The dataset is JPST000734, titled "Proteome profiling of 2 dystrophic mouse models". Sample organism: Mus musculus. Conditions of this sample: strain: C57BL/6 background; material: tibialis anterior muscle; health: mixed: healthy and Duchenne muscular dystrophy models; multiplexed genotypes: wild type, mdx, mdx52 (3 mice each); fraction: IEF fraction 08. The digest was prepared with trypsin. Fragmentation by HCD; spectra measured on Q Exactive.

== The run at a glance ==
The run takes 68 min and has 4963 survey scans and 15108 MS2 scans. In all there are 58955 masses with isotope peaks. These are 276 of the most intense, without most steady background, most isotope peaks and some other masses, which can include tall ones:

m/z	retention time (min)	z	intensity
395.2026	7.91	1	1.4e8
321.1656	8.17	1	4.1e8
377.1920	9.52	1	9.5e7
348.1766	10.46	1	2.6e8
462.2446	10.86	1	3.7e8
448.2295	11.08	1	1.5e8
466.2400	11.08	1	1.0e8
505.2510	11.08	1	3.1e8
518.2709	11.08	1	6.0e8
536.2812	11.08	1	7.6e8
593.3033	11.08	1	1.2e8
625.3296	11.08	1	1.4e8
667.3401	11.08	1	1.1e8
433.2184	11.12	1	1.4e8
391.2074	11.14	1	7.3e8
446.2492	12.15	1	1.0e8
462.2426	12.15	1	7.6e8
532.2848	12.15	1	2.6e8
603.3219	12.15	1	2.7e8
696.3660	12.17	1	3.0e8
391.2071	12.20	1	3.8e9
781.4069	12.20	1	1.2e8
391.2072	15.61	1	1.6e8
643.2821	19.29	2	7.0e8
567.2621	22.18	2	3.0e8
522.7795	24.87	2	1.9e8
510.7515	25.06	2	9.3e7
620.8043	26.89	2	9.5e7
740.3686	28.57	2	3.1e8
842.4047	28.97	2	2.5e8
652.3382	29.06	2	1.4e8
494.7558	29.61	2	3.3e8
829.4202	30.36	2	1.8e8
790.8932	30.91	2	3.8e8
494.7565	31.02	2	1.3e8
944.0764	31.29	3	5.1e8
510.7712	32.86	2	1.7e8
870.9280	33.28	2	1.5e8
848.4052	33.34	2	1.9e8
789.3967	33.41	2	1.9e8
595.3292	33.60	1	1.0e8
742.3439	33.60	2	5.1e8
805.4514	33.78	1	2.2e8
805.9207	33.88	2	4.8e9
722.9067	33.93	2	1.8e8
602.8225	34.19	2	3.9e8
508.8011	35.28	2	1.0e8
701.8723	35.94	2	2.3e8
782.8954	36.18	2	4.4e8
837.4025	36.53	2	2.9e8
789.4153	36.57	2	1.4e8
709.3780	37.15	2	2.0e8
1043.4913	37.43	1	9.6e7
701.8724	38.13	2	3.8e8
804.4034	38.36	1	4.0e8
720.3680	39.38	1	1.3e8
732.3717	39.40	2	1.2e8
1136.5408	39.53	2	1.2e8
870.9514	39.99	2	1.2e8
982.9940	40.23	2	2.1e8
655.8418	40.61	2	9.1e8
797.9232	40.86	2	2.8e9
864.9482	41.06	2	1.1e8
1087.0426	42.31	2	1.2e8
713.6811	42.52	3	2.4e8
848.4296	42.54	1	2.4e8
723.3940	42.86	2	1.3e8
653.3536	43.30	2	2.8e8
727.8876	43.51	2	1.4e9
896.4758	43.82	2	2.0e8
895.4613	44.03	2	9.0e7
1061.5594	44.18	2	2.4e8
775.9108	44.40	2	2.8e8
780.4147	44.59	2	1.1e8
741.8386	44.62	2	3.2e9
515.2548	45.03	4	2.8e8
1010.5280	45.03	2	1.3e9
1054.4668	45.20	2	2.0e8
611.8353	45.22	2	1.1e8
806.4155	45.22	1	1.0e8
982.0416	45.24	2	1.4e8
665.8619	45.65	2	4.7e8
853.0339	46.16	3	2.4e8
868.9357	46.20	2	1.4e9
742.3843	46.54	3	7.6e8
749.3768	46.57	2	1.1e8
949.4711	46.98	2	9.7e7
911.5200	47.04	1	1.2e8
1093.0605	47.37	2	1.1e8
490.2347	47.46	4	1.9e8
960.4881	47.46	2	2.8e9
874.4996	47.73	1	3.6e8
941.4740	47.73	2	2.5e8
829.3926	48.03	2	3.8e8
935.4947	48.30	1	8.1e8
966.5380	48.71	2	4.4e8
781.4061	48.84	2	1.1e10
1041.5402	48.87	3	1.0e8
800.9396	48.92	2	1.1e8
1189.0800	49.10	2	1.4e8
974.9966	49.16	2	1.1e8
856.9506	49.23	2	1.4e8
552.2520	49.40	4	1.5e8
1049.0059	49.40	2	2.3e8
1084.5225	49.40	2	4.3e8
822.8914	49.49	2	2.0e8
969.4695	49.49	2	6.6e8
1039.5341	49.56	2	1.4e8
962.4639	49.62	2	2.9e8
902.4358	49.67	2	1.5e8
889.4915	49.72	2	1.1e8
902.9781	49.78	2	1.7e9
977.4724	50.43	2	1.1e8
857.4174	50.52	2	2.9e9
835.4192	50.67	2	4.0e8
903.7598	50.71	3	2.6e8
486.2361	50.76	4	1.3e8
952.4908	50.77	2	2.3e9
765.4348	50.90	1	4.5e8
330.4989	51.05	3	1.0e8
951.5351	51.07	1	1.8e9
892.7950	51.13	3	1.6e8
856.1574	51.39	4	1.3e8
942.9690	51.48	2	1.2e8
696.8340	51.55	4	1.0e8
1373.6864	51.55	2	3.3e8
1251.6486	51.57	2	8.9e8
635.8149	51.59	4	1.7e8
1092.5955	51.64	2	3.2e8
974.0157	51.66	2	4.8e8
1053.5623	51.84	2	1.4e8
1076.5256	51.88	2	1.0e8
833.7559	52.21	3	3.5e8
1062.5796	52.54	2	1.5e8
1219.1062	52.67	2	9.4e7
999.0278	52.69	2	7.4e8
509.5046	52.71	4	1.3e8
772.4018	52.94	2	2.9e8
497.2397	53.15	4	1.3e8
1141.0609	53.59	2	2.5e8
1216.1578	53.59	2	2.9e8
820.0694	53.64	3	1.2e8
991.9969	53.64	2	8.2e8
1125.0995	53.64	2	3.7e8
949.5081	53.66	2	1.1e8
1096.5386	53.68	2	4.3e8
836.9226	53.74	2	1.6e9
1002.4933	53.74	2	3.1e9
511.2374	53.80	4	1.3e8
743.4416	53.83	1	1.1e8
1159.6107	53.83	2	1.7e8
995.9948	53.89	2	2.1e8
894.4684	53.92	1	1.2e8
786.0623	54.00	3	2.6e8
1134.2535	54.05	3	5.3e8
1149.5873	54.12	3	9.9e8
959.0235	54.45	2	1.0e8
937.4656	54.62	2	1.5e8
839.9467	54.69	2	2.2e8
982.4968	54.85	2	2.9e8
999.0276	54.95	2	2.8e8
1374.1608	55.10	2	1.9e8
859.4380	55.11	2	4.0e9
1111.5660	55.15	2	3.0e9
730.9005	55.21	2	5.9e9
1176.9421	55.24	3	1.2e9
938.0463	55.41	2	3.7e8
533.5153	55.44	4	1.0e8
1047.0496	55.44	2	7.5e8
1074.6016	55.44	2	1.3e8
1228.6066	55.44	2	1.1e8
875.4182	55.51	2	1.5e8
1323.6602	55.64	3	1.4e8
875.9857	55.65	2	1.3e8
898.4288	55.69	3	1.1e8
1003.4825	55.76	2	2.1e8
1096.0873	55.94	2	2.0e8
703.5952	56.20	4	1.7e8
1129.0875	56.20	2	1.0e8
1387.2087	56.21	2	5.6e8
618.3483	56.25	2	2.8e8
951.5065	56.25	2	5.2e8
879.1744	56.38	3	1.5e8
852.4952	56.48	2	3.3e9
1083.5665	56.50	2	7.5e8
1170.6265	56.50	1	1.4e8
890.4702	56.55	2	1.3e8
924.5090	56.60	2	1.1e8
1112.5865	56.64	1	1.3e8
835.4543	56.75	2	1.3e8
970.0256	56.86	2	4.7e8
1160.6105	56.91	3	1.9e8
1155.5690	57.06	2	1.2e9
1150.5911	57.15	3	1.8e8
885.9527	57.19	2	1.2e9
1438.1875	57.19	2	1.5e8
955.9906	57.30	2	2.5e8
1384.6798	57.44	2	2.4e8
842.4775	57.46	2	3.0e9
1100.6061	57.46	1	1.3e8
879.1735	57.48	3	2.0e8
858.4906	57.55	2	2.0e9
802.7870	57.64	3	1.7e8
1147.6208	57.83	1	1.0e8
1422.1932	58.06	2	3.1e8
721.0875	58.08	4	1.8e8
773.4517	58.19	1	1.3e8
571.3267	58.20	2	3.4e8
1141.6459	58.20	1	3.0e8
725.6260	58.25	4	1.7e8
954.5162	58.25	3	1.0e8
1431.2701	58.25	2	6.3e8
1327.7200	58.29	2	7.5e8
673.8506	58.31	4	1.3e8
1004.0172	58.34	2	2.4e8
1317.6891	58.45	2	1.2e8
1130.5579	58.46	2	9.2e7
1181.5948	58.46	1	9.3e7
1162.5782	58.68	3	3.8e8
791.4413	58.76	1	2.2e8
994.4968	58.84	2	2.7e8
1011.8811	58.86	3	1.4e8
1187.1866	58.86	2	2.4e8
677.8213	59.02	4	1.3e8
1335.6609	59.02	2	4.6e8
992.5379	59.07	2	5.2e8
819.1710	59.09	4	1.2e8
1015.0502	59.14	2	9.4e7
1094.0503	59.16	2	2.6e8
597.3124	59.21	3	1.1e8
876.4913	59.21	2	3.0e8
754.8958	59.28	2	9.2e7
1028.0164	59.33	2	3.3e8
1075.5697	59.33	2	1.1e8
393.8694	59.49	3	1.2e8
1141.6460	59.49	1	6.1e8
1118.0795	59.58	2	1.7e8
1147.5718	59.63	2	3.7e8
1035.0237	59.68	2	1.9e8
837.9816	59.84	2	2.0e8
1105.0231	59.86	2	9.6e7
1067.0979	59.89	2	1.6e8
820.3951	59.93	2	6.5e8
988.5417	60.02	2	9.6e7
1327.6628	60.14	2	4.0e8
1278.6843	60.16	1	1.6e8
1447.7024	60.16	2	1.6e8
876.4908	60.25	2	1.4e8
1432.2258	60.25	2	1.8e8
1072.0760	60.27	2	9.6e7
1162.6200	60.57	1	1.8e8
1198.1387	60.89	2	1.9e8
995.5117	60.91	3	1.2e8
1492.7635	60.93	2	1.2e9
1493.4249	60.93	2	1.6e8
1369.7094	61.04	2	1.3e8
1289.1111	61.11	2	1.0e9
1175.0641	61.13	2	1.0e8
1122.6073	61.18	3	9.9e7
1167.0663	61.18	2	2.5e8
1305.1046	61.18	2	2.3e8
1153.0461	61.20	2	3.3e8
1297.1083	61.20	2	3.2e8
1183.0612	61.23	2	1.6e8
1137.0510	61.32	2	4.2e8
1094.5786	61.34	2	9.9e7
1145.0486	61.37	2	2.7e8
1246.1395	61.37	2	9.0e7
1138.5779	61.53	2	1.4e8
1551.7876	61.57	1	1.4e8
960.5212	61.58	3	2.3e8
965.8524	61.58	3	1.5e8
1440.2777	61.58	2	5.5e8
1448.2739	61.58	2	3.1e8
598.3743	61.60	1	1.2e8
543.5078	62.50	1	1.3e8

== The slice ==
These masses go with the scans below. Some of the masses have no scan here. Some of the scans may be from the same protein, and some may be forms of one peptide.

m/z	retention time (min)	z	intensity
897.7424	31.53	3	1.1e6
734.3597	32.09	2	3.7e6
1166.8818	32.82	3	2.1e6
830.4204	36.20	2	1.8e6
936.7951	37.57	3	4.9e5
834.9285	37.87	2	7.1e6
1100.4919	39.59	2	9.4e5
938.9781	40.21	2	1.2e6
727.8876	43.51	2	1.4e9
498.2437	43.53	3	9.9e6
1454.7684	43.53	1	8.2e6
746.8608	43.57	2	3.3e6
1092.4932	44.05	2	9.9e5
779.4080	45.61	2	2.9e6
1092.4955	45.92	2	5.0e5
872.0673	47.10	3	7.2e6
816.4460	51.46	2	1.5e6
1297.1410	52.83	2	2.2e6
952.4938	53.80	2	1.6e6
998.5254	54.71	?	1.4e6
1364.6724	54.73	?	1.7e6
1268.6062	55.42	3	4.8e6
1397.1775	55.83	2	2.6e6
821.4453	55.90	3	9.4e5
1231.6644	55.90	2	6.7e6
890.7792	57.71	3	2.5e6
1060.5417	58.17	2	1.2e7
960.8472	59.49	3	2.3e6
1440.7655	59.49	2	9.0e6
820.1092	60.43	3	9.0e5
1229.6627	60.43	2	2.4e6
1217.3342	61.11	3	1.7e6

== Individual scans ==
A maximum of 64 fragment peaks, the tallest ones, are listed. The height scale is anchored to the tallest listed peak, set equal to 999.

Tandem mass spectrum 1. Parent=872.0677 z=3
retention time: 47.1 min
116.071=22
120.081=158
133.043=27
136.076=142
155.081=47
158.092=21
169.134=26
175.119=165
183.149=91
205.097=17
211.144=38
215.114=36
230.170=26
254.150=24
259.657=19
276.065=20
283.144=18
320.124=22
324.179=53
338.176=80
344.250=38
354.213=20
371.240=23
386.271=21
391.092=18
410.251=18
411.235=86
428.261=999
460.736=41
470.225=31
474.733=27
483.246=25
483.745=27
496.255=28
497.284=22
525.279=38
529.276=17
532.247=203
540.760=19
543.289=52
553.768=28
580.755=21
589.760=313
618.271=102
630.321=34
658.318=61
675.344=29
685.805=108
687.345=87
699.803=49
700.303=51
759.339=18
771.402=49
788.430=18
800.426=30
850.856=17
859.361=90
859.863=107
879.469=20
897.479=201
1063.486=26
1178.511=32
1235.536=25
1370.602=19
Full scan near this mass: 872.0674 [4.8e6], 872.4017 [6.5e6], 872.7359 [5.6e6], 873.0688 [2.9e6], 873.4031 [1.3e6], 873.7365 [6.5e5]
Fragment ions:
* 120.081 = imm F
* 133.043 = imm C(cam)
* 136.076 = imm Y
* 155.081 = int(GP)
* 158.092 = y1-17
* 175.119 = y1
* 183.149 = int(PL-28)
* 205.097 = int(FG)
* 211.144 = int(PL)
* 230.170 = tag ion
* 254.150 = int(GPV)
* 276.065 = int(C[Carbamidomethyl]D)
* 320.124 = int(FGD)
* 338.176 = b3^2
* 354.213 = y3-17
* 371.240 = y3
* 386.271 = b1
* 391.092 = int(C[Carbamidomethyl]DD)
* 410.251 = y4-18
* 411.235 = y4-17
* 428.261 = y4
* 470.225 = int(PLGSN[Deamidated])
* 474.733 = b5^2
* 529.276 = b2-17
* 532.247 = b6^2
* 543.289 = y5
* 580.755 = b7-18^2
* 589.760 = b7^2
* 618.271 = b8^2
* 630.321 = y6
* 658.318 = b3-17
* 675.344 = b3
* 687.345 = y7
* 699.803 = b9^2
* 700.303 = b9^2+i
* 771.402 = b4-17
* 788.430 = b4
* 800.426 = y8
* 850.856 = b12-17^2
* 859.361 = b12^2
* 859.863 = b12^2+i
* 879.469 = y9-18
* 897.479 = y9
* 1063.486 = b6
* 1178.511 = b7
* 1235.536 = b8
Likeliest peptide: [TMT6plex]-RC[Carbamidomethyl]ELC[Carbamidomethyl]DDGYFGDPLGSN[Deamidated]GPVR
Est. probability: 0.99

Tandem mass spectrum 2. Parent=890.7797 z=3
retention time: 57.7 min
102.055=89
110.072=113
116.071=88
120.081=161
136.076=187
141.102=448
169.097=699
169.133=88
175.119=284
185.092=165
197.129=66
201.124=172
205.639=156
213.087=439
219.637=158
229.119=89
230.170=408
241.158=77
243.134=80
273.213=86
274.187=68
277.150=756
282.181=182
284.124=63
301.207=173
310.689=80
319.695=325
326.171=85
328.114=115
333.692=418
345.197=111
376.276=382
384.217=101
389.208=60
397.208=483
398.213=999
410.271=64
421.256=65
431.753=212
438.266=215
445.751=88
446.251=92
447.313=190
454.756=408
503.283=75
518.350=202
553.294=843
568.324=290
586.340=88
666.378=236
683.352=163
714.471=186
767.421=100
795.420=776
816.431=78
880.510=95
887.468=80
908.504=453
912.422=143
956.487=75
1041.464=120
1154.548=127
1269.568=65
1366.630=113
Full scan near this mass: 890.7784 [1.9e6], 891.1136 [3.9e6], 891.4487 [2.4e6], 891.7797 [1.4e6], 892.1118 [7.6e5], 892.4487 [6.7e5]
Fragment ions:
* 102.055 = imm E
* 110.072 = imm H
* 120.081 = imm F
* 141.102 = int(PA-28)
* 169.097 = int(PA)
* 175.119 = y1
* 185.092 = int(DP-28)
* 201.124 = int(DL-28)
* 213.087 = int(DP)
* 219.637 = b2^2
* 229.119 = int(DL)
* 230.170 = tag ion
* 243.134 = int(LE)
* 273.213 = a1
* 274.187 = y2
* 277.150 = b3^2
* 282.181 = int(LPA)
* 301.207 = b1
* 326.171 = int(LDP)
* 328.114 = int(DPD)
* 333.692 = b4^2
* 389.208 = b5-18^2
* 397.208 = int(PALD)
* 398.213 = b5^2
* 410.271 = a2
* 421.256 = y3
* 438.266 = b2
* 445.751 = b6-18^2
* 446.251 = b6-18^2+i
* 454.756 = b6^2
* 503.283 = b7^2
* 553.294 = b3
* 568.324 = y4
* 586.340 = b9-18^2
* 666.378 = b4
* 683.352 = y5
* 767.421 = a5
* 795.420 = b5
* 880.510 = a6
* 908.504 = b6
* 912.422 = y7
* 1041.464 = y8
* 1154.548 = y9
* 1269.568 = y10
* 1366.630 = y11
Likeliest peptide: [TMT6plex]-AHDLELPALDPDLENDDFFVR
Est. probability: 0.99

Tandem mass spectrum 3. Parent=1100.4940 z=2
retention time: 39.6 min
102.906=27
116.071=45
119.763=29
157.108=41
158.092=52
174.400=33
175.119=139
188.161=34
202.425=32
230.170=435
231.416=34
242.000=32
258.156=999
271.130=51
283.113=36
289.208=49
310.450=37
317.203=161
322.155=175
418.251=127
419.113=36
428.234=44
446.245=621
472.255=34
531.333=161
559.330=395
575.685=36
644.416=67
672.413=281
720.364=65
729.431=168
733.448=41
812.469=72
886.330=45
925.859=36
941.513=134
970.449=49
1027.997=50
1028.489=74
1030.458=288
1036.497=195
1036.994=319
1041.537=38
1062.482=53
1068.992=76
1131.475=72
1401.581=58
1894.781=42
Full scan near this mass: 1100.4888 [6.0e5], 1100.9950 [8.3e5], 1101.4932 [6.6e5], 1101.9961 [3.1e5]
Fragment ions:
* 157.108 = y1-18
* 158.092 = y1-17
* 175.119 = y1
* 230.170 = tag ion
* 258.156 = y2-64
* 289.208 = a1
* 317.203 = b1
* 322.155 = y2
* 418.251 = a2
* 428.234 = b2-18
* 446.245 = b2
* 472.255 = y4-64
* 531.333 = a3
* 559.330 = b3
* 644.416 = a4
* 672.413 = b4
* 729.431 = b5
* 812.469 = b6-64
* 941.513 = b7-64
* 1131.475 = y10-64
Likeliest peptide: [TMT6plex]-SELLGM[Oxidation]EPSGEC[Carbamidomethyl]EVDM[Oxidation]R
Est. probability: 0.90

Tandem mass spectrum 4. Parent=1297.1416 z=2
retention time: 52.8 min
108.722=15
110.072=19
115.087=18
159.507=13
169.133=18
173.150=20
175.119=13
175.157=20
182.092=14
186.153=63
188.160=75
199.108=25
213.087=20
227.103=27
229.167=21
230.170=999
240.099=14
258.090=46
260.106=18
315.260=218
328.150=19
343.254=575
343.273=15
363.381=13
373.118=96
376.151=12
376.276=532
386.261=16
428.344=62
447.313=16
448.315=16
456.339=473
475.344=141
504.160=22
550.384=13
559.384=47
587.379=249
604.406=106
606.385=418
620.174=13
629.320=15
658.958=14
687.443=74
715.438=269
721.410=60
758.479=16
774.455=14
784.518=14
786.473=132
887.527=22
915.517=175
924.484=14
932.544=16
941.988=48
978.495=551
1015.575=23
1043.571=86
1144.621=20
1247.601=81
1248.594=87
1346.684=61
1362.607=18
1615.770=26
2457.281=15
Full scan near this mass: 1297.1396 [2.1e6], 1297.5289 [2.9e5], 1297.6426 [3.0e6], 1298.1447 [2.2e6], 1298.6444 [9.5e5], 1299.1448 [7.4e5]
Fragment ions:
* 213.087 = int(PD)
* 230.170 = tag ion
* 258.090 = int(PC[Carbamidomethyl])
* 260.106 = int(MQ)
* 315.260 = a1
* 343.254 = b1
* 373.118 = int(DPC[Carbamidomethyl])
* 376.276 = y1
* 428.344 = a2
* 456.339 = b2
* 475.344 = y2
* 504.160 = int(PC[Carbamidomethyl]DM)
* 559.384 = a3
* 587.379 = b3
* 606.385 = y3
* 687.443 = a4
* 715.438 = b4
* 721.410 = y4
* 758.479 = a5
* 786.473 = b5
* 887.527 = a6
* 915.517 = b6
* 978.495 = y6
* 1015.575 = a7
* 1043.571 = b7
* 1144.621 = b8
* 1247.601 = y9
* 1248.594 = y9+i
* 1346.684 = b10
* 1615.770 = b13
Likeliest peptide: [TMT6plex]-LLMQAEQTSDGPDPC[Carbamidomethyl]DMVK[TMT6plex]
Est. probability: 0.99

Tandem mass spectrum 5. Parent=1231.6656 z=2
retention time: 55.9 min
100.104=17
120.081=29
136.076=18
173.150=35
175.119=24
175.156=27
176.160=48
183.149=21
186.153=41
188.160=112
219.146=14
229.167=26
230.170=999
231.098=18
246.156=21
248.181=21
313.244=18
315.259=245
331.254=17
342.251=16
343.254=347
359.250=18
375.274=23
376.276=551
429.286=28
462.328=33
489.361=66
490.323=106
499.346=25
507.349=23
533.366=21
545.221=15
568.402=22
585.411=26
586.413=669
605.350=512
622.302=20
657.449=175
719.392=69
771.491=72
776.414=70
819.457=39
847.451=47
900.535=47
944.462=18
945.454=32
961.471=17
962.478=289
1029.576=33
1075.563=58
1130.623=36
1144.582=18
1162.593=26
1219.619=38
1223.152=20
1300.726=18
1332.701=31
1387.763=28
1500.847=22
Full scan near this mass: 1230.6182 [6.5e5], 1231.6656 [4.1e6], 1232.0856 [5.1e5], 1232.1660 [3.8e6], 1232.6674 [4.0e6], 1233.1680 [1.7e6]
Fragment ions:
* 120.081 = imm F
* 230.170 = tag ion
* 231.098 = int(TE)
* 315.259 = a1
* 343.254 = b1
* 359.250 = y1-17
* 376.276 = y1
* 462.328 = a2
* 489.361 = y2
* 490.323 = b2
* 568.402 = y3-18
* 586.413 = y3
* 605.350 = b3
* 657.449 = y4
* 719.392 = b4
* 771.491 = y5
* 776.414 = b5
* 819.457 = a6
* 847.451 = b6
* 900.535 = y6
* 944.462 = b7-18
* 945.454 = b7-17
* 962.478 = b7
* 1029.576 = y7
* 1075.563 = b8
* 1130.623 = y8
* 1144.582 = b9-18
* 1162.593 = b9
* 1219.619 = b10
* 1223.152 = precursor-17^2
* 1300.726 = y10
* 1332.701 = b11
* 1387.763 = y11
* 1500.847 = y12
Likeliest peptide: [TMT6plex]-IFN[Deamidated]NGADLSGITEENAPLK[TMT6plex]
Est. probability: 0.95
Not ruled out: [TMT6plex]-IFNN[Deamidated]GADLSGITEENAPLK[TMT6plex] (0.05)

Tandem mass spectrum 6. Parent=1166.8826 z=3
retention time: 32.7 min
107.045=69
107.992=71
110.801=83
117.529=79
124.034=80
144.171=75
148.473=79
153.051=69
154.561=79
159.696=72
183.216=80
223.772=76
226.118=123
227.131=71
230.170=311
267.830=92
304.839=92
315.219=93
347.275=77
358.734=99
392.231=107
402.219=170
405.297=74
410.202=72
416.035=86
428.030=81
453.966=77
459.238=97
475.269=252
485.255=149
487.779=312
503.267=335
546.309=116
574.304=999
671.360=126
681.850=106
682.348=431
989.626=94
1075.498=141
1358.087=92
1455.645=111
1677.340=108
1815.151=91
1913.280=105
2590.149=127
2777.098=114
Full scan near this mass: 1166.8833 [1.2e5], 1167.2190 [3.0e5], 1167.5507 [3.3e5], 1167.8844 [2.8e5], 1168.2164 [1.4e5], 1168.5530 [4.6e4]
Fragment ions:
* 226.118 = int(PQ)
* 230.170 = tag ion
* 315.219 = y3^2
* 358.734 = y4^2
* 402.219 = b2
* 410.202 = int(PPQS)
* 475.269 = a3
* 485.255 = b3-18
* 487.779 = y6^2
* 503.267 = b3
* 546.309 = a4
* 574.304 = b4
* 671.360 = b5
* 681.850 = y9^2
Likeliest peptide: [TMT6plex]-DGTAPPPQSPSSPGSGQDEDWSDEESPRK[TMT6plex]
Est. probability: 0.90

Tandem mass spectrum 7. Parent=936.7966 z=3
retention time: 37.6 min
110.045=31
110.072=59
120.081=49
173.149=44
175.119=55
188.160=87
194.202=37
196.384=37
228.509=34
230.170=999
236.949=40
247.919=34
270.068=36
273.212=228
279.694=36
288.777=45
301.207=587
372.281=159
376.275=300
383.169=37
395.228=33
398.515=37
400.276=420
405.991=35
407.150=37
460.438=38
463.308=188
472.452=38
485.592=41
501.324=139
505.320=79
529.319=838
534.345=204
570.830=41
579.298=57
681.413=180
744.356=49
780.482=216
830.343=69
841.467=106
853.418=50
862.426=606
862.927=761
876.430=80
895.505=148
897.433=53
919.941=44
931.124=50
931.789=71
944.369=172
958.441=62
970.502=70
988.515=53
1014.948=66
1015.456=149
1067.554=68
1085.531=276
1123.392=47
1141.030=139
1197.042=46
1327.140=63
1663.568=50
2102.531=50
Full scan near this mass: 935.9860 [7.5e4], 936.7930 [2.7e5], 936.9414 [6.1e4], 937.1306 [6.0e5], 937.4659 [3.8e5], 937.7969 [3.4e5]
Fragment ions:
* 120.081 = imm F
* 230.170 = tag ion
* 273.212 = a1
* 301.207 = b1
* 372.281 = a2
* 376.275 = y1
* 400.276 = b2
* 463.308 = y2
* 501.324 = a3
* 529.319 = b3
* 534.345 = y3
* 681.413 = y4
* 780.482 = y5
* 841.467 = b6
* 853.418 = y14-18^2
* 862.426 = y14^2
* 862.927 = y14^2+i
* 895.505 = y6
* 919.941 = y15^2
* 931.124 = precursor-17^3
* 970.502 = b7
* 1014.948 = b17^2
* 1015.456 = b17^2+i
* 1067.554 = y8
* 1085.531 = b8
Likeliest peptide: [TMT6plex]-AVEPSQEN[Deamidated]GAREENGDDVFASK[TMT6plex]
Est. probability: 0.99

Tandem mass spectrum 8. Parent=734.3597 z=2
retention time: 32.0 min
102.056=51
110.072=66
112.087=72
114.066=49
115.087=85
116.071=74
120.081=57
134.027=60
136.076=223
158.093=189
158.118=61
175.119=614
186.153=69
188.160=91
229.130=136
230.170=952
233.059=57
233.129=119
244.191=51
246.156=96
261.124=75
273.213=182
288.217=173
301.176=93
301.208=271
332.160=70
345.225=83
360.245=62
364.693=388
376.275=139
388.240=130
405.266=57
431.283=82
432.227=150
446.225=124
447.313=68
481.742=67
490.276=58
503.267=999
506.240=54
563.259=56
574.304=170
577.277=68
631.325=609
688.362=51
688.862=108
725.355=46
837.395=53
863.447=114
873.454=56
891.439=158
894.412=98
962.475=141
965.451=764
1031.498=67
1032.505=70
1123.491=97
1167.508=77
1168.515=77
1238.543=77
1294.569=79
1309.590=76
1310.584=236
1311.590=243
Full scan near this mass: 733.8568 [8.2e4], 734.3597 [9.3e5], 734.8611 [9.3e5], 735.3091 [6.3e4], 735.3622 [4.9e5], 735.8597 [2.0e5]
Fragment ions: no ion series assigned
Likeliest peptide: none found

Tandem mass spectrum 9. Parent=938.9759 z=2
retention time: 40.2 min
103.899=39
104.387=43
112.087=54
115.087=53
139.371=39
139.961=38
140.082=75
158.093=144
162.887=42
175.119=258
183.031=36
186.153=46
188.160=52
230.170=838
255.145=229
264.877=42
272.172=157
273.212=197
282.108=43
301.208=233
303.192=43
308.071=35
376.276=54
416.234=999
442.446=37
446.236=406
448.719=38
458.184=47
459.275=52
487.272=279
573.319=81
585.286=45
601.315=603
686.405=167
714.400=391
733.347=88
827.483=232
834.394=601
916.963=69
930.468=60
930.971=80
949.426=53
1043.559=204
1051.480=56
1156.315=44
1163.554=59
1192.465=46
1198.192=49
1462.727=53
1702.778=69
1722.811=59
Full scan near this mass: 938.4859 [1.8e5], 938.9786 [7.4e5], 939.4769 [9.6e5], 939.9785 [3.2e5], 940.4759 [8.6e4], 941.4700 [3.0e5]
Fragment ions:
* 112.087 = imm R-17
* 158.093 = y1-17
* 175.119 = y1
* 230.170 = tag ion
* 255.145 = y2-17
* 272.172 = y2
* 273.212 = a1
* 301.208 = b1
* 416.234 = b2
* 446.236 = y4
* 459.275 = a3
* 487.272 = b3
* 573.319 = a4
* 601.315 = b4
* 686.405 = a5
* 714.400 = b5
* 733.347 = y7
* 827.483 = b6
* 834.394 = y8
* 930.468 = precursor-17^2
* 930.971 = precursor-17^2+i
* 949.426 = y9
* 1043.559 = b8
* 1163.554 = y11
Likeliest peptide: [TMT6plex]-ADANLLTDTGTESSPR
Est. probability: 0.99

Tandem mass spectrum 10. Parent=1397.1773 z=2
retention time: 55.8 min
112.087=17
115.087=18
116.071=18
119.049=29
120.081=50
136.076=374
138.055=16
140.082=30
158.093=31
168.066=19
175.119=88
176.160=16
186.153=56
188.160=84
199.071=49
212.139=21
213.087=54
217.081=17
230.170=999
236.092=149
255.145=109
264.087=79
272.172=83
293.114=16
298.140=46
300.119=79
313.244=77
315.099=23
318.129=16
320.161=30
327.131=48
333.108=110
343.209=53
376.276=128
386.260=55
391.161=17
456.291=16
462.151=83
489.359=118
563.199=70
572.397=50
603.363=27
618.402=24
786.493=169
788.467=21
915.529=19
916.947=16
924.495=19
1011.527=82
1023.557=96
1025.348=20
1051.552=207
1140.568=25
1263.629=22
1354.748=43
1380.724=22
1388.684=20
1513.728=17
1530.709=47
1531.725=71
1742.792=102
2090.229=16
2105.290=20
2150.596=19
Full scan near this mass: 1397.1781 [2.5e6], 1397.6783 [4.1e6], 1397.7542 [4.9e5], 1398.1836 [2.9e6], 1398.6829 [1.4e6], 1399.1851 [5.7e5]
Fragment ions:
* 112.087 = imm R-17
* 120.081 = imm F
* 136.076 = imm Y
* 158.093 = y1-17
* 175.119 = y1
* 230.170 = tag ion
* 255.145 = y2-17
* 272.172 = y2
* 300.119 = int(SET-18)
* 318.129 = int(SET)
* 327.131 = int(PDN)
* 343.209 = y3
* 391.161 = int(NFE)
* 456.291 = y4
* 603.363 = y5
* 924.495 = y8
* 1011.527 = y9
* 1023.557 = a6
* 1051.552 = b6
* 1140.568 = y10
* 1263.629 = b8
* 1742.792 = y15
Likeliest peptide: [TMT6plex]-YSETLK[Succinyl]PDNFEESGYTFIAPR
Est. probability: 0.90

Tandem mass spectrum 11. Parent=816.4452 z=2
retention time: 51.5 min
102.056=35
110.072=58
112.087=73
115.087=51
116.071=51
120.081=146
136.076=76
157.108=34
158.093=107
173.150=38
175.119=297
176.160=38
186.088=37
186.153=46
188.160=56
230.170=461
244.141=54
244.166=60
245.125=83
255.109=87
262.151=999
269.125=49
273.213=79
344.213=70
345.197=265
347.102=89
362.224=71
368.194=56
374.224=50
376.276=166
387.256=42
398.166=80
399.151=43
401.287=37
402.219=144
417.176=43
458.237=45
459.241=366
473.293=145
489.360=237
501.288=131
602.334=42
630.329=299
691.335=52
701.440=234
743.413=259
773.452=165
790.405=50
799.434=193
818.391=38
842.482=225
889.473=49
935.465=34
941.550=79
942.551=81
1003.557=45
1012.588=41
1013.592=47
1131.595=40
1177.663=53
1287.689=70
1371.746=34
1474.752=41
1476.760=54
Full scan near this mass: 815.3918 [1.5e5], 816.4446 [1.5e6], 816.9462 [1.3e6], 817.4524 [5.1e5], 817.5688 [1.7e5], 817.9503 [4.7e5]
Fragment ions:
* 102.056 = imm E
* 112.087 = imm R-17
* 157.108 = y1-18
* 158.093 = y1-17
* 175.119 = y1
* 230.170 = tag ion
* 244.141 = y2-18
* 245.125 = y2-17
* 262.151 = y2
* 345.197 = b1
* 374.224 = a2
* 402.219 = b2
* 417.176 = y4-17
* 473.293 = a3
* 501.288 = b3
* 602.334 = a4
* 630.329 = b4
* 691.335 = y7
* 743.413 = b5
* 790.405 = y8
* 842.482 = b6
* 889.473 = y9
* 941.550 = b7
* 942.551 = b7+i
* 1012.588 = b8
* 1013.592 = b8+i
* 1131.595 = y11
* 1287.689 = y13
Likeliest peptide: [TMT6plex]-DGVELVVASVGDSR
Est. probability: 0.99

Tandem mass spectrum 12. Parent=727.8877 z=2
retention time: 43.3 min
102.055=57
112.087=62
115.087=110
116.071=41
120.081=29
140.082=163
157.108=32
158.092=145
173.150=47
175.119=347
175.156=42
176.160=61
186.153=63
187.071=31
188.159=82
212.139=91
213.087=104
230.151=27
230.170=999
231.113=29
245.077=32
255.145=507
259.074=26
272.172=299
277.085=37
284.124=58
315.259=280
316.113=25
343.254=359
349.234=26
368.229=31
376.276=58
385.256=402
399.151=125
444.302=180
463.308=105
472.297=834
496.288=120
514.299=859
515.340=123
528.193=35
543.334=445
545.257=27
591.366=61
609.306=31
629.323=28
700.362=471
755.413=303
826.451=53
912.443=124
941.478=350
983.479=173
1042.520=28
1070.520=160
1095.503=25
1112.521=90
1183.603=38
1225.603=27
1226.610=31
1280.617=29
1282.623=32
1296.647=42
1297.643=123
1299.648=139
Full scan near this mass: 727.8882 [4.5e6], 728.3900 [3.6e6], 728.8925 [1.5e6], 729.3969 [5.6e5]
Fragment ions:
* 102.055 = imm E
* 112.087 = imm R-17
* 157.108 = y1-18
* 158.092 = y1-17
* 175.119 = y1
* 187.071 = int(DA)
* 213.087 = int(PD)
* 230.170 = tag ion
* 245.077 = int(DE)
* 255.145 = y2-17
* 272.172 = y2
* 284.124 = int(APD)
* 315.259 = a1
* 316.113 = int(ADE)
* 343.254 = b1
* 368.229 = y3-17
* 385.256 = y3
* 399.151 = int(PDAD)
* 444.302 = a2
* 472.297 = b2
* 496.288 = y4-18
* 514.299 = y4
* 515.340 = a3
* 528.193 = int(PDADE)
* 543.334 = b3
* 629.323 = y5
* 700.362 = y6
* 755.413 = b5
* 826.451 = b6
* 912.443 = y8
* 941.478 = b7
* 983.479 = y9
* 1042.520 = a8
* 1070.520 = b8
* 1095.503 = y10-17
* 1112.521 = y10
* 1183.603 = b9
Likeliest peptide: [TMT6plex]-LEAPDADELPR
Est. probability: 0.99

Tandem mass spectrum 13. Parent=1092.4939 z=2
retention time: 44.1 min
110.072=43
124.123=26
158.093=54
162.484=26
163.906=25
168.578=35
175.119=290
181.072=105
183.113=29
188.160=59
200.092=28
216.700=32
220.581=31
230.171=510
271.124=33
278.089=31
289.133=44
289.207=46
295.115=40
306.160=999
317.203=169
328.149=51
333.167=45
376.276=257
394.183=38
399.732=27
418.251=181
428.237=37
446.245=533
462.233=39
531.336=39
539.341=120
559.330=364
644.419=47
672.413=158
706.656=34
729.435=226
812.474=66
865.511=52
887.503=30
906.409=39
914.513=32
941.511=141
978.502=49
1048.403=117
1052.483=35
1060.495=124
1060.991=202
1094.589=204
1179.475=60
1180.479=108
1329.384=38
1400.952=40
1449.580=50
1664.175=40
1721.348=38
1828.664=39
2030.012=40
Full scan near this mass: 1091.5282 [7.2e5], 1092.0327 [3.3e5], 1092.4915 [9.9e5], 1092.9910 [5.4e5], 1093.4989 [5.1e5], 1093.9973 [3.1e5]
Relative to scan 3, this peptide measures about 16.00 Da lighter. Shared peaks include that scan's b1, b2, b3, b4, b5 and y1. Shifted by that mass: scan 3's y2 to 306.160.
Fragment ions:
* 158.093 = y1-17
* 175.119 = y1
* 230.171 = tag ion
* 289.133 = y2-17
* 289.207 = a1
* 306.160 = y2
* 317.203 = b1
* 418.251 = a2
* 428.237 = b2-18
* 446.245 = b2
* 531.336 = a3
* 559.330 = b3
* 644.419 = a4
* 672.413 = b4
* 729.435 = b5
* 812.474 = b6-64
* 941.511 = b7-64
* 1060.495 = precursor-64^2
* 1060.991 = precursor-64^2+i
* 1179.475 = y10
Likeliest peptide: [TMT6plex]-SELLGM[Oxidation]EPSGEC[Carbamidomethyl]EVDMR
Est. probability: 0.99

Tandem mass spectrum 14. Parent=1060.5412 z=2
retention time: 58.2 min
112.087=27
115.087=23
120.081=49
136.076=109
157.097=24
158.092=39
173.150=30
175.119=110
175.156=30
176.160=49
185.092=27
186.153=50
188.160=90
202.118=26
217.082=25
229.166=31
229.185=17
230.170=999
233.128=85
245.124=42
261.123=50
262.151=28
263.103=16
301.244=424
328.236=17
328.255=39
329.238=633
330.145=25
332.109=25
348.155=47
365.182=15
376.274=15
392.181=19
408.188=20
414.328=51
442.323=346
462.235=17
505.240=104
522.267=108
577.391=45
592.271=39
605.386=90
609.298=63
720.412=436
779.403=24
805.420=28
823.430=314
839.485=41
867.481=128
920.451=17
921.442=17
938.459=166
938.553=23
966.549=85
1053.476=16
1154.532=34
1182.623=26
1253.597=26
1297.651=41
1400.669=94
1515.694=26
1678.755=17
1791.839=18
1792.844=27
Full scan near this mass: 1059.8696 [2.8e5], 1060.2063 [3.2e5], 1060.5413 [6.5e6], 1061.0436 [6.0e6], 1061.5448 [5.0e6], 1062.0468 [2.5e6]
Fragment ions:
* 112.087 = imm R-17
* 120.081 = imm F
* 136.076 = imm Y
* 157.097 = int(SP-28)
* 158.092 = y1-17
* 175.119 = y1
* 185.092 = int(SP)
* 217.082 = int(TD)
* 230.170 = tag ion
* 233.128 = int(PY-28)
* 245.124 = y2-17
* 261.123 = int(PY)
* 262.151 = y2
* 263.103 = int(DF)
* 301.244 = a1
* 329.238 = b1
* 330.145 = int(SPY-18)
* 332.109 = int(TDD)
* 348.155 = int(SPY)
* 392.181 = int(LYD)
* 408.188 = y3-17
* 414.328 = a2
* 442.323 = b2
* 505.240 = y4-17
* 522.267 = y4
* 577.391 = a3
* 592.271 = y5-17
* 605.386 = b3
* 609.298 = y5
* 720.412 = b4
* 805.420 = y7-18
* 823.430 = y7
* 839.485 = a5
* 867.481 = b5
* 920.451 = y8-18
* 938.459 = y8
* 938.553 = a6
* 966.549 = b6
* 1053.476 = y9
* 1154.532 = y10
* 1182.623 = b8
* 1253.597 = y11
* 1297.651 = b9
* 1400.669 = y12
* 1515.694 = y13
* 1678.755 = y14
* 1791.839 = y15
* 1792.844 = y15+i
Likeliest peptide: [TMT6plex]-VLYDFVTDDTISPYSR
Est. probability: 0.99

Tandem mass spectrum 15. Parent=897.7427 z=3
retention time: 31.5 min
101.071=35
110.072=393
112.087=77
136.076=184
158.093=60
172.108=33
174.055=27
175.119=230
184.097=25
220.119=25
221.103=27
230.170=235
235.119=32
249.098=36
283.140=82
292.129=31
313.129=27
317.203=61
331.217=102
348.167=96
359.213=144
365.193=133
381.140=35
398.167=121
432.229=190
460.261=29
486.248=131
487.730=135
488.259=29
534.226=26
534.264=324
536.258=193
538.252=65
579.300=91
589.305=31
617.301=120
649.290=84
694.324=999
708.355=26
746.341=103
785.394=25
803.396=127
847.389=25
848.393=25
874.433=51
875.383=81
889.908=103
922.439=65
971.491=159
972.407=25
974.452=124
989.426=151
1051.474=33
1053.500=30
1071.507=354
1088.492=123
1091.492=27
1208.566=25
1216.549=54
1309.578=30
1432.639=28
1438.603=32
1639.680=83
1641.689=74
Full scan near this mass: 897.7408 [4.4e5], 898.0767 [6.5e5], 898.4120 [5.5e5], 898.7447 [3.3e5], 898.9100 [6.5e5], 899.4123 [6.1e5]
Fragment ions:
* 101.071 = imm Q
* 110.072 = imm H
* 112.087 = imm R-17
* 136.076 = imm Y
* 158.093 = y1-17
* 175.119 = y1
* 230.170 = tag ion
* 235.119 = int(HP)
* 283.140 = int(PGQ)
* 292.129 = int(YQ)
* 317.203 = b1
* 398.167 = int(DPGQ)
* 432.229 = b2
* 487.730 = y8^2
* 534.264 = y5
* 536.258 = y9^2
* 538.252 = int(PPK[Succinyl]D)
* 579.300 = b3
* 649.290 = y6
* 694.324 = b4
* 848.393 = b6
* 974.452 = y8
* 1053.500 = y9-18
* 1071.507 = y9
* 1091.492 = b8
* 1208.566 = y10
Likeliest peptide: [TMT6plex]-SDFDPGQDTYQHPPK[Succinyl]DSSGQR
Est. probability: 0.90

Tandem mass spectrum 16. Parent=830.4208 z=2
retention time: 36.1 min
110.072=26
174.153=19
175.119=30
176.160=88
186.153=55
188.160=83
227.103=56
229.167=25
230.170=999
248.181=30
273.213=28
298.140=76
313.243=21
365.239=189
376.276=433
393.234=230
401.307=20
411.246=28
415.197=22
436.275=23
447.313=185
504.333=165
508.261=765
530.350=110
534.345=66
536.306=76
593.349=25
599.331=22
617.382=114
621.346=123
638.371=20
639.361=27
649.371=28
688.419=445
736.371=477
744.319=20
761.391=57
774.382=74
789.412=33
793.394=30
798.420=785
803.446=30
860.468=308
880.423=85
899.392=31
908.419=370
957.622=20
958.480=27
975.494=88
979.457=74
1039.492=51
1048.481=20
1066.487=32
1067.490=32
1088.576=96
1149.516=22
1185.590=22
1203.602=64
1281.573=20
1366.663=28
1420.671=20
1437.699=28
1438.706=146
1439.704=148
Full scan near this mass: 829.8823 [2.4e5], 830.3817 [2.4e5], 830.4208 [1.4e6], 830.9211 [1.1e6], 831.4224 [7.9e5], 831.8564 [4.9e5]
Fragment ions:
* 230.170 = tag ion
* 365.239 = a1
* 376.276 = y1
* 393.234 = b1
* 447.313 = y2
* 508.261 = b2
* 530.350 = y3-64
* 593.349 = a3
* 617.382 = y4-64
* 621.346 = b3
* 688.419 = y5-64
* 736.371 = b4
* 793.394 = b5
* 798.420 = precursor-64^2
* 803.446 = y6-64
* 860.468 = y7-64
* 880.423 = a6
* 908.419 = b6
* 975.494 = y8-64
* 979.457 = b7
* 1039.492 = y8
* 1048.481 = b8-18
* 1066.487 = b8
* 1067.490 = b8+i
* 1088.576 = y9-64
* 1203.602 = y10-64
Likeliest peptide: [TMT6plex]-YDLDGDASM[Oxidation]AK[TMT6plex]
Est. probability: 0.99

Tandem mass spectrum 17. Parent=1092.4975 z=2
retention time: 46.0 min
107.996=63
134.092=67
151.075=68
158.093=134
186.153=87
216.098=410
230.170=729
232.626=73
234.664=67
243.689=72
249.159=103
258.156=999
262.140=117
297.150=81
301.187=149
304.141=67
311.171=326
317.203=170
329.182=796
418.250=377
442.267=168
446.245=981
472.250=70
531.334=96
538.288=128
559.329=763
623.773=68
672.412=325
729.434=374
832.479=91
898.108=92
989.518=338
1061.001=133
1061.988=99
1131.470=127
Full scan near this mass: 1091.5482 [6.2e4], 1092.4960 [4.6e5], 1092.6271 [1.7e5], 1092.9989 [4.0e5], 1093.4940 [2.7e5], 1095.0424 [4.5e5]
The same precursor as scan 13, but 2 min later. A modification may sit on another residue here, which would move the fragments between the two sites. The peaks in common include that scan's b1, b2, b3, b4 and b5.
Fragment ions:
* 158.093 = y1-17
* 230.170 = tag ion
* 258.156 = y2-64
* 304.141 = y2-18
* 317.203 = b1
* 418.250 = a2
* 446.245 = b2
* 472.250 = y4-64
* 531.334 = a3
* 559.329 = b3
* 672.412 = b4
* 729.434 = b5
* 989.518 = b7
* 1131.470 = y10-64
Likeliest peptide: [TMT6plex]-SELLGMEPSGEC[Carbamidomethyl]EVDM[Oxidation]R
Est. probability: 0.85

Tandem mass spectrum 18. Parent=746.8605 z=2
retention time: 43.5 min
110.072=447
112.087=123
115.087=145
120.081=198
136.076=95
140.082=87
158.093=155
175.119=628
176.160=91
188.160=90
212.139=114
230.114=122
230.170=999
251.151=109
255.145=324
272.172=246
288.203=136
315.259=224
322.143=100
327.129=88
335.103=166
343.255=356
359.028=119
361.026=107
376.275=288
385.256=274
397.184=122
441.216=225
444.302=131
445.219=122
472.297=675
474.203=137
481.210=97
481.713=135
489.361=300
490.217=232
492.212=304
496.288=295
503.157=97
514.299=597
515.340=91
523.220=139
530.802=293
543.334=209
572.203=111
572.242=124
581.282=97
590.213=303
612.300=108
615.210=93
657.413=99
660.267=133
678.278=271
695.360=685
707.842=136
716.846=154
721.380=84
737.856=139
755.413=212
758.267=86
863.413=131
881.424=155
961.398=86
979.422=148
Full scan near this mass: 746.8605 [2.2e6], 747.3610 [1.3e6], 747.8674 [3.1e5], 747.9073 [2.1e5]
Against scan 12, the neutral mass is about 37.95 Da heavier. Recurring here: that scan's b1, b2, b3, y1, y2, y3 and y4. Moved by the same mass: scan 12's b7 to 979.422.
Fragment ions:
* 112.087 = imm R-17
* 158.093 = y1-17
* 175.119 = y1
* 230.170 = tag ion
* 255.145 = y2-17
* 272.172 = y2
* 315.259 = a1
* 343.255 = b1
* 385.256 = y3
* 444.302 = a2
* 472.297 = b2
* 496.288 = y4-18
* 514.299 = y4
* 515.340 = a3
* 543.334 = b3
* 612.300 = y5-17
* 737.856 = precursor-18^2
* 979.422 = b7
Likeliest peptide: [TMT6plex]-LEAPDADELPR with a calcium ion in place of two protons (+37.947 Da) (unlocalised)
Est. probability: 0.90

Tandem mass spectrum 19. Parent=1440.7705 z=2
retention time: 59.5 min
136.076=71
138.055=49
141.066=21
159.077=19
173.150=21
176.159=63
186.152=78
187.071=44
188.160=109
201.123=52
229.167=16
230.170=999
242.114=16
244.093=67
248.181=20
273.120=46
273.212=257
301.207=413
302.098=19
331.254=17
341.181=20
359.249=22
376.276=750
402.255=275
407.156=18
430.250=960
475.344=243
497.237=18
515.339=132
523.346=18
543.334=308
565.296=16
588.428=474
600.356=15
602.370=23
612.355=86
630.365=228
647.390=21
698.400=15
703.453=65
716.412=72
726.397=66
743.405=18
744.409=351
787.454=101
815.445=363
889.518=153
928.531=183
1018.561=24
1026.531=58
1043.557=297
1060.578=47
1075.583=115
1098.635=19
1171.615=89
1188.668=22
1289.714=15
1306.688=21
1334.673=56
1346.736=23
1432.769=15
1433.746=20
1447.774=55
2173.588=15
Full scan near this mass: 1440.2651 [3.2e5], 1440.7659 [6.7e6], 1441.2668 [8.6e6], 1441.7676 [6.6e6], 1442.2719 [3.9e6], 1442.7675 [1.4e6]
Fragment ions:
* 136.076 = imm Y
* 141.066 = int(TG-18)
* 159.077 = int(TG)
* 187.071 = int(GE)
* 201.123 = int(IS)
* 230.170 = tag ion
* 244.093 = int(DQ)
* 273.120 = int(SNA)
* 273.212 = a1
* 301.207 = b1
* 302.098 = int(GED)
* 359.249 = y1-17
* 376.276 = y1
* 402.255 = a2
* 407.156 = int(DQY)
* 430.250 = b2
* 475.344 = y2
* 515.339 = a3
* 543.334 = b3
* 588.428 = y3
* 602.370 = a4
* 612.355 = b4-18
* 630.365 = b4
* 703.453 = y4
* 716.412 = a5
* 726.397 = b5-18
* 744.409 = b5
* 787.454 = a6
* 815.445 = b6
* 889.518 = y6
* 928.531 = b7
* 1018.561 = y7
* 1026.531 = b8-17
* 1043.557 = b8
* 1075.583 = y8
* 1171.615 = b9
* 1188.668 = y9
* 1289.714 = y10
* 1306.688 = a10
* 1334.673 = b10
* 1346.736 = y11
* 1433.746 = b11
* 1447.774 = y12
Likeliest peptide: [TMT6plex]-AEISNAIDQYVTGTIGEGEDLVK[TMT6plex]
Est. probability: 0.99

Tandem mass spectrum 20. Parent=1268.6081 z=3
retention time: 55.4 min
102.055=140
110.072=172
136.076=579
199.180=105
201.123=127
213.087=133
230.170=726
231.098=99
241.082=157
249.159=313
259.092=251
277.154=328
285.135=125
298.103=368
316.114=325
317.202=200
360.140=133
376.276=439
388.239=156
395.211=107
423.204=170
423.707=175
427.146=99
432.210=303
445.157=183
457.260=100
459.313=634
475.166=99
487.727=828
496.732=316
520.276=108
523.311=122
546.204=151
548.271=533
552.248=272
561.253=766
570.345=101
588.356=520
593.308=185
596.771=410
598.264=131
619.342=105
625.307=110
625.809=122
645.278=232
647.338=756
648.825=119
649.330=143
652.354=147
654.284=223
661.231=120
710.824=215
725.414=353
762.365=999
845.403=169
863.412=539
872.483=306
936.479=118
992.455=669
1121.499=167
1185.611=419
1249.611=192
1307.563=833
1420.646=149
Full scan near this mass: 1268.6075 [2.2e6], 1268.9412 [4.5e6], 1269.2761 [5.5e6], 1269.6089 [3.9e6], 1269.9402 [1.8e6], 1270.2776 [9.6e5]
Fragment ions:
* 102.055 = imm E
* 110.072 = imm H
* 136.076 = imm Y
* 230.170 = tag ion
* 298.103 = int(EAD-18)
* 316.114 = int(EAD)
* 317.202 = b1
* 360.140 = int(TEE)
* 376.276 = y1
* 388.239 = b2
* 395.211 = y4^2
* 445.157 = int(EEAD)
* 459.313 = y2-64
* 475.166 = int(DTEE)
* 520.276 = a3
* 523.311 = y2
* 548.271 = b3
* 588.356 = y3-64
* 593.308 = y8-64^2
* 598.264 = int(PTDFH)
* 619.342 = a4
* 625.307 = y8^2
* 625.809 = y8^2+i
* 647.338 = b4
* 652.354 = y3
* 725.414 = y4-64
* 762.365 = b5
* 845.403 = b6-18
* 863.412 = b6
* 872.483 = y5-64
* 936.479 = y5
* 992.455 = b7
* 1121.499 = b8
* 1185.611 = y8-64
* 1249.611 = y8
* 1307.563 = b10
* 1420.646 = b11
Likeliest peptide: [TMT6plex]-SAC[Carbamidomethyl]VDTEEADIYLLIDGSGSTQPTDFHEM[Oxidation]K[TMT6plex]
Est. probability: 0.99

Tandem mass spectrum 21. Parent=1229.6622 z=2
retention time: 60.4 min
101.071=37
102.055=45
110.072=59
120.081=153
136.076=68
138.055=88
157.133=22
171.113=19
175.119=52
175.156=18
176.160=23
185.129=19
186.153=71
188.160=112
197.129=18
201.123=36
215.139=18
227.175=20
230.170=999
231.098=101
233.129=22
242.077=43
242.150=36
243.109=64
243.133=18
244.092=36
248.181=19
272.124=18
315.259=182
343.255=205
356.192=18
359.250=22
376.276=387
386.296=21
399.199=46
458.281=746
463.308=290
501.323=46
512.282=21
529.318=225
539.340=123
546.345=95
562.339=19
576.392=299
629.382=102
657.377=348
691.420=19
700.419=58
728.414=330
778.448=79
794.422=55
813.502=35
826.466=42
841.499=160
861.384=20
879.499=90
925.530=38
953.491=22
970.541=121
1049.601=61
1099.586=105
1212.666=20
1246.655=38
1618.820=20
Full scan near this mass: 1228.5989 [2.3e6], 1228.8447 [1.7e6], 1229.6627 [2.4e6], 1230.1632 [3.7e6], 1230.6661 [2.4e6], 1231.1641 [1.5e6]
Fragment ions:
* 101.071 = imm Q
* 102.055 = imm E
* 120.081 = imm F
* 136.076 = imm Y
* 157.133 = int(AI-28)
* 171.113 = int(GL)
* 185.129 = int(AI)
* 197.129 = int(LT-18)
* 201.123 = int(IS)
* 215.139 = int(LT)
* 230.170 = tag ion
* 243.133 = int(IE)
* 315.259 = a1
* 343.255 = b1
* 359.250 = y1-17
* 376.276 = y1
* 458.281 = b2
* 463.308 = y2
* 501.323 = a3
* 529.318 = b3
* 576.392 = y3
* 629.382 = a4
* 657.377 = b4
* 691.420 = y4
* 700.419 = a5
* 728.414 = b5
* 778.448 = y5
* 813.502 = a6
* 841.499 = b6
* 879.499 = y6
* 970.541 = b7
* 1049.601 = y8
* 1099.586 = b8
* 1212.666 = y9
* 1246.655 = b9
Likeliest peptide: [TMT6plex]-IDAQAIEEFYGLTSDISK[TMT6plex]
Est. probability: 0.99

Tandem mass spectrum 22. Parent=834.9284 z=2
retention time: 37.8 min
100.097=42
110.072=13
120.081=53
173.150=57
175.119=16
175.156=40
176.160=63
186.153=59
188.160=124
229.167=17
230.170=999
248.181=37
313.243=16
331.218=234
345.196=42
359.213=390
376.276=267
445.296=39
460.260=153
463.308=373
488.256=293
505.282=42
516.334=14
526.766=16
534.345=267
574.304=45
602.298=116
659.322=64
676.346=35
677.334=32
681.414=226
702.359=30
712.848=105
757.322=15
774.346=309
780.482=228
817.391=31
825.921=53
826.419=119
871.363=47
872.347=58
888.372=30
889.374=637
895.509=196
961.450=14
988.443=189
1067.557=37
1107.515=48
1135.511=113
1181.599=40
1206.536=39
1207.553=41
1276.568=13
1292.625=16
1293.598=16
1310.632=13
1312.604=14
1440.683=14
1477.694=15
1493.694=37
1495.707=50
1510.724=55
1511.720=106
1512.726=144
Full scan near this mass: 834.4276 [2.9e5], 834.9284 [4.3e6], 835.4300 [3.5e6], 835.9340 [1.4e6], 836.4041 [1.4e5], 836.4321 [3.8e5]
Compared with scan 7, this peptide measures about 1139.53 Da lighter. Recurring here: that scan's y1, y2, y3, y4, y5, y6 and y8.
Fragment ions:
* 120.081 = imm F
* 230.170 = tag ion
* 331.218 = a1
* 359.213 = b1
* 376.276 = y1
* 445.296 = y2-18
* 460.260 = a2
* 463.308 = y2
* 488.256 = b2
* 516.334 = y3-18
* 534.345 = y3
* 574.304 = a3
* 602.298 = b3
* 659.322 = b4
* 681.414 = y4
* 757.322 = b5-17
* 774.346 = b5
* 780.482 = y5
* 825.921 = precursor-18^2
* 826.419 = precursor-17^2
* 871.363 = b6-18
* 872.347 = b6-17
* 889.374 = b6
* 895.509 = y6
* 988.443 = b7
* 1067.557 = y8
* 1107.515 = a8
* 1135.511 = b8
* 1181.599 = y9
* 1292.625 = y10-18
* 1310.632 = y10
Likeliest peptide: [TMT6plex]-EENGDDVFASK[TMT6plex]
Est. probability: 0.99

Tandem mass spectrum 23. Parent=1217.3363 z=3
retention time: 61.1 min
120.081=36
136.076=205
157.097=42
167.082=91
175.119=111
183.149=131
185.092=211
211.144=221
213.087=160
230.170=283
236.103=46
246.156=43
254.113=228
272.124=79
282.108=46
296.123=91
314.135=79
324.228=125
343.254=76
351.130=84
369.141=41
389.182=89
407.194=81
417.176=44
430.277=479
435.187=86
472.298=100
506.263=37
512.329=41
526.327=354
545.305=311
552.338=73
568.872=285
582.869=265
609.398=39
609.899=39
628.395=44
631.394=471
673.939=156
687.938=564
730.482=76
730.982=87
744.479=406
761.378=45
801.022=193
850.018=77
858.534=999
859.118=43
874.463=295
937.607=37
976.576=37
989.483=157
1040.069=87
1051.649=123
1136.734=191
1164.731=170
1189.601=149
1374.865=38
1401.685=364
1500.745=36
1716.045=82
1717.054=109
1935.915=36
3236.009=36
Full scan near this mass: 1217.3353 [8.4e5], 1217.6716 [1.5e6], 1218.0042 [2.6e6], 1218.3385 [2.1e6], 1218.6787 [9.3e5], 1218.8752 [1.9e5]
Fragment ions:
* 136.076 = imm Y
* 157.097 = int(PS-28)
* 167.082 = int(PS-18)
* 175.119 = y1
* 183.149 = int(PL-28)
* 185.092 = int(PS)
* 211.144 = int(PL)
* 213.087 = int(DP)
* 230.170 = tag ion
* 246.156 = y2
* 254.113 = int(PSS-18)
* 272.124 = int(PSS)
* 296.123 = int(PDT-18)
* 314.135 = int(PDT)
* 324.228 = int(LPL)
* 343.254 = b1
* 430.277 = y4
* 435.187 = int(PSSY)
* 472.298 = b2
* 526.327 = b7^2
* 545.305 = y5
* 552.338 = int(PLLLD)
* 582.869 = b8^2
* 628.395 = b3
* 631.394 = b9^2
* 687.938 = b10^2
* 744.479 = b11^2
* 761.378 = y7
* 801.022 = b12^2
* 850.018 = b13-17^2
* 858.534 = b13^2
* 874.463 = y8
* 937.607 = b6
* 989.483 = y9
* 1051.649 = b7
* 1136.734 = a8
* 1164.731 = b8
* 1189.601 = y11
* 1374.865 = b10
* 1401.685 = y13
* 1500.745 = y14
Likeliest peptide: [TMT6plex]-LERPLVNLPLLLDPSSYVPDTVDLTDDALAR
Est. probability: 0.99

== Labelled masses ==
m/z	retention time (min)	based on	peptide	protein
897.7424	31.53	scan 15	[TMT6plex]-SDFDPGQDTYQHPPK[Succinyl]DSSGQR	Aco2
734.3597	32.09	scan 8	unassigned	-
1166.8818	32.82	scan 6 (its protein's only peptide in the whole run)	[TMT6plex]-DGTAPPPQSPSSPGSGQDEDWSDEESPRK[TMT6plex]	Pacsin3 (rests on one peptide)
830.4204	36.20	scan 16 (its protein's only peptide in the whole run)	[TMT6plex]-YDLDGDASM[Oxidation]AK[TMT6plex]	Tbk1 (rests on one peptide)
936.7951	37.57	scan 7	[TMT6plex]-AVEPSQEN[Deamidated]GAREENGDDVFASK[TMT6plex]	Rcsd1
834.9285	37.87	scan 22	[TMT6plex]-EENGDDVFASK[TMT6plex]	Rcsd1
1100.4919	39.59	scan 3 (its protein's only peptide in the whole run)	[TMT6plex]-SELLGM[Oxidation]EPSGEC[Carbamidomethyl]EVDM[Oxidation]R	Use1 (rests on one peptide)
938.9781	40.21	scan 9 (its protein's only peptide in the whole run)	[TMT6plex]-ADANLLTDTGTESSPR	Exosc5 (rests on one peptide)
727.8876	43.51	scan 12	[TMT6plex]-LEAPDADELPR	Aco2
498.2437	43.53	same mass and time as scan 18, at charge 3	[TMT6plex]-LEAPDADELPR with a calcium ion in place of two protons (+37.947 Da) (unlocalised)	Aco2
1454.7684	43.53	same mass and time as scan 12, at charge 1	[TMT6plex]-LEAPDADELPR	Aco2
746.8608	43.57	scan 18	[TMT6plex]-LEAPDADELPR with a calcium ion in place of two protons (+37.947 Da) (unlocalised)	Aco2
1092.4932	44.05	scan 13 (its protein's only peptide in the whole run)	[TMT6plex]-SELLGM[Oxidation]EPSGEC[Carbamidomethyl]EVDMR	Use1 (rests on one peptide)
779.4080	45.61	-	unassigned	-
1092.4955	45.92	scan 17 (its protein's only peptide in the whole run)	[TMT6plex]-SELLGMEPSGEC[Carbamidomethyl]EVDM[Oxidation]R	Use1 (rests on one peptide)
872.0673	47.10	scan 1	[TMT6plex]-RC[Carbamidomethyl]ELC[Carbamidomethyl]DDGYFGDPLGSN[Deamidated]GPVR	Lamc1
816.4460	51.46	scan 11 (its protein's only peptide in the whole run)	[TMT6plex]-DGVELVVASVGDSR	Ppm1k (rests on one peptide)
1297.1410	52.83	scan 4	[TMT6plex]-LLMQAEQTSDGPDPC[Carbamidomethyl]DMVK[TMT6plex]	Cacna2d1
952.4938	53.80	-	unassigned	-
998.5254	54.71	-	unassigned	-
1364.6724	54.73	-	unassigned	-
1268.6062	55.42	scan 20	[TMT6plex]-SAC[Carbamidomethyl]VDTEEADIYLLIDGSGSTQPTDFHEM[Oxidation]K[TMT6plex]	Col6a6
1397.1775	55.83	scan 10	[TMT6plex]-YSETLK[Succinyl]PDNFEESGYTFIAPR	Cacna2d1
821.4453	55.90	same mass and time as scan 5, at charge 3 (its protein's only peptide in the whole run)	[TMT6plex]-IFN[Deamidated]NGADLSGITEENAPLK[TMT6plex] (site uncertain)	Serpina1d (or a close relative) (rests on one peptide)
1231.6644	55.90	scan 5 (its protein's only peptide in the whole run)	[TMT6plex]-IFN[Deamidated]NGADLSGITEENAPLK[TMT6plex] (site uncertain)	Serpina1d (or a close relative) (rests on one peptide)
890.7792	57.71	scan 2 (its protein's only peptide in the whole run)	[TMT6plex]-AHDLELPALDPDLENDDFFVR	Lmo7 (rests on one peptide)
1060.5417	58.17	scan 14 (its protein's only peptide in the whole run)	[TMT6plex]-VLYDFVTDDTISPYSR	Degs1 (rests on one peptide)
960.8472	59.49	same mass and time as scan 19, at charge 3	[TMT6plex]-AEISNAIDQYVTGTIGEGEDLVK[TMT6plex]	Atic
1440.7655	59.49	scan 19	[TMT6plex]-AEISNAIDQYVTGTIGEGEDLVK[TMT6plex]	Atic
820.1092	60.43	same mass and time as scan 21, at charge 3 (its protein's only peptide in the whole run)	[TMT6plex]-IDAQAIEEFYGLTSDISK[TMT6plex]	Usp12 (or a close relative) (rests on one peptide)
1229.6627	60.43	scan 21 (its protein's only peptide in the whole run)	[TMT6plex]-IDAQAIEEFYGLTSDISK[TMT6plex]	Usp12 (or a close relative) (rests on one peptide)
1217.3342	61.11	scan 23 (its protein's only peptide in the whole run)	[TMT6plex]-LERPLVNLPLLLDPSSYVPDTVDLTDDALAR	Pank4 (rests on one peptide)

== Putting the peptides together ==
- Scans 4 and 10: 2 peptides of Voltage-dependent calcium channel subunit alpha-2/delta-1 (Cacna2d1, O08532). These scans cover residues 644-664 and 1030-1048 of its 1103 residues.
- Scans 7 and 22: 2 peptides of CapZ-interacting protein (Rcsd1, Q3UZA1). These scans cover residues 189-210 of its 412 residues.
- Scans 12, 15 and 18: 2 peptides of Aconitate hydratase, mitochondrial (Aco2, Q99KI0). These scans cover residues 524-555 of its 780 residues.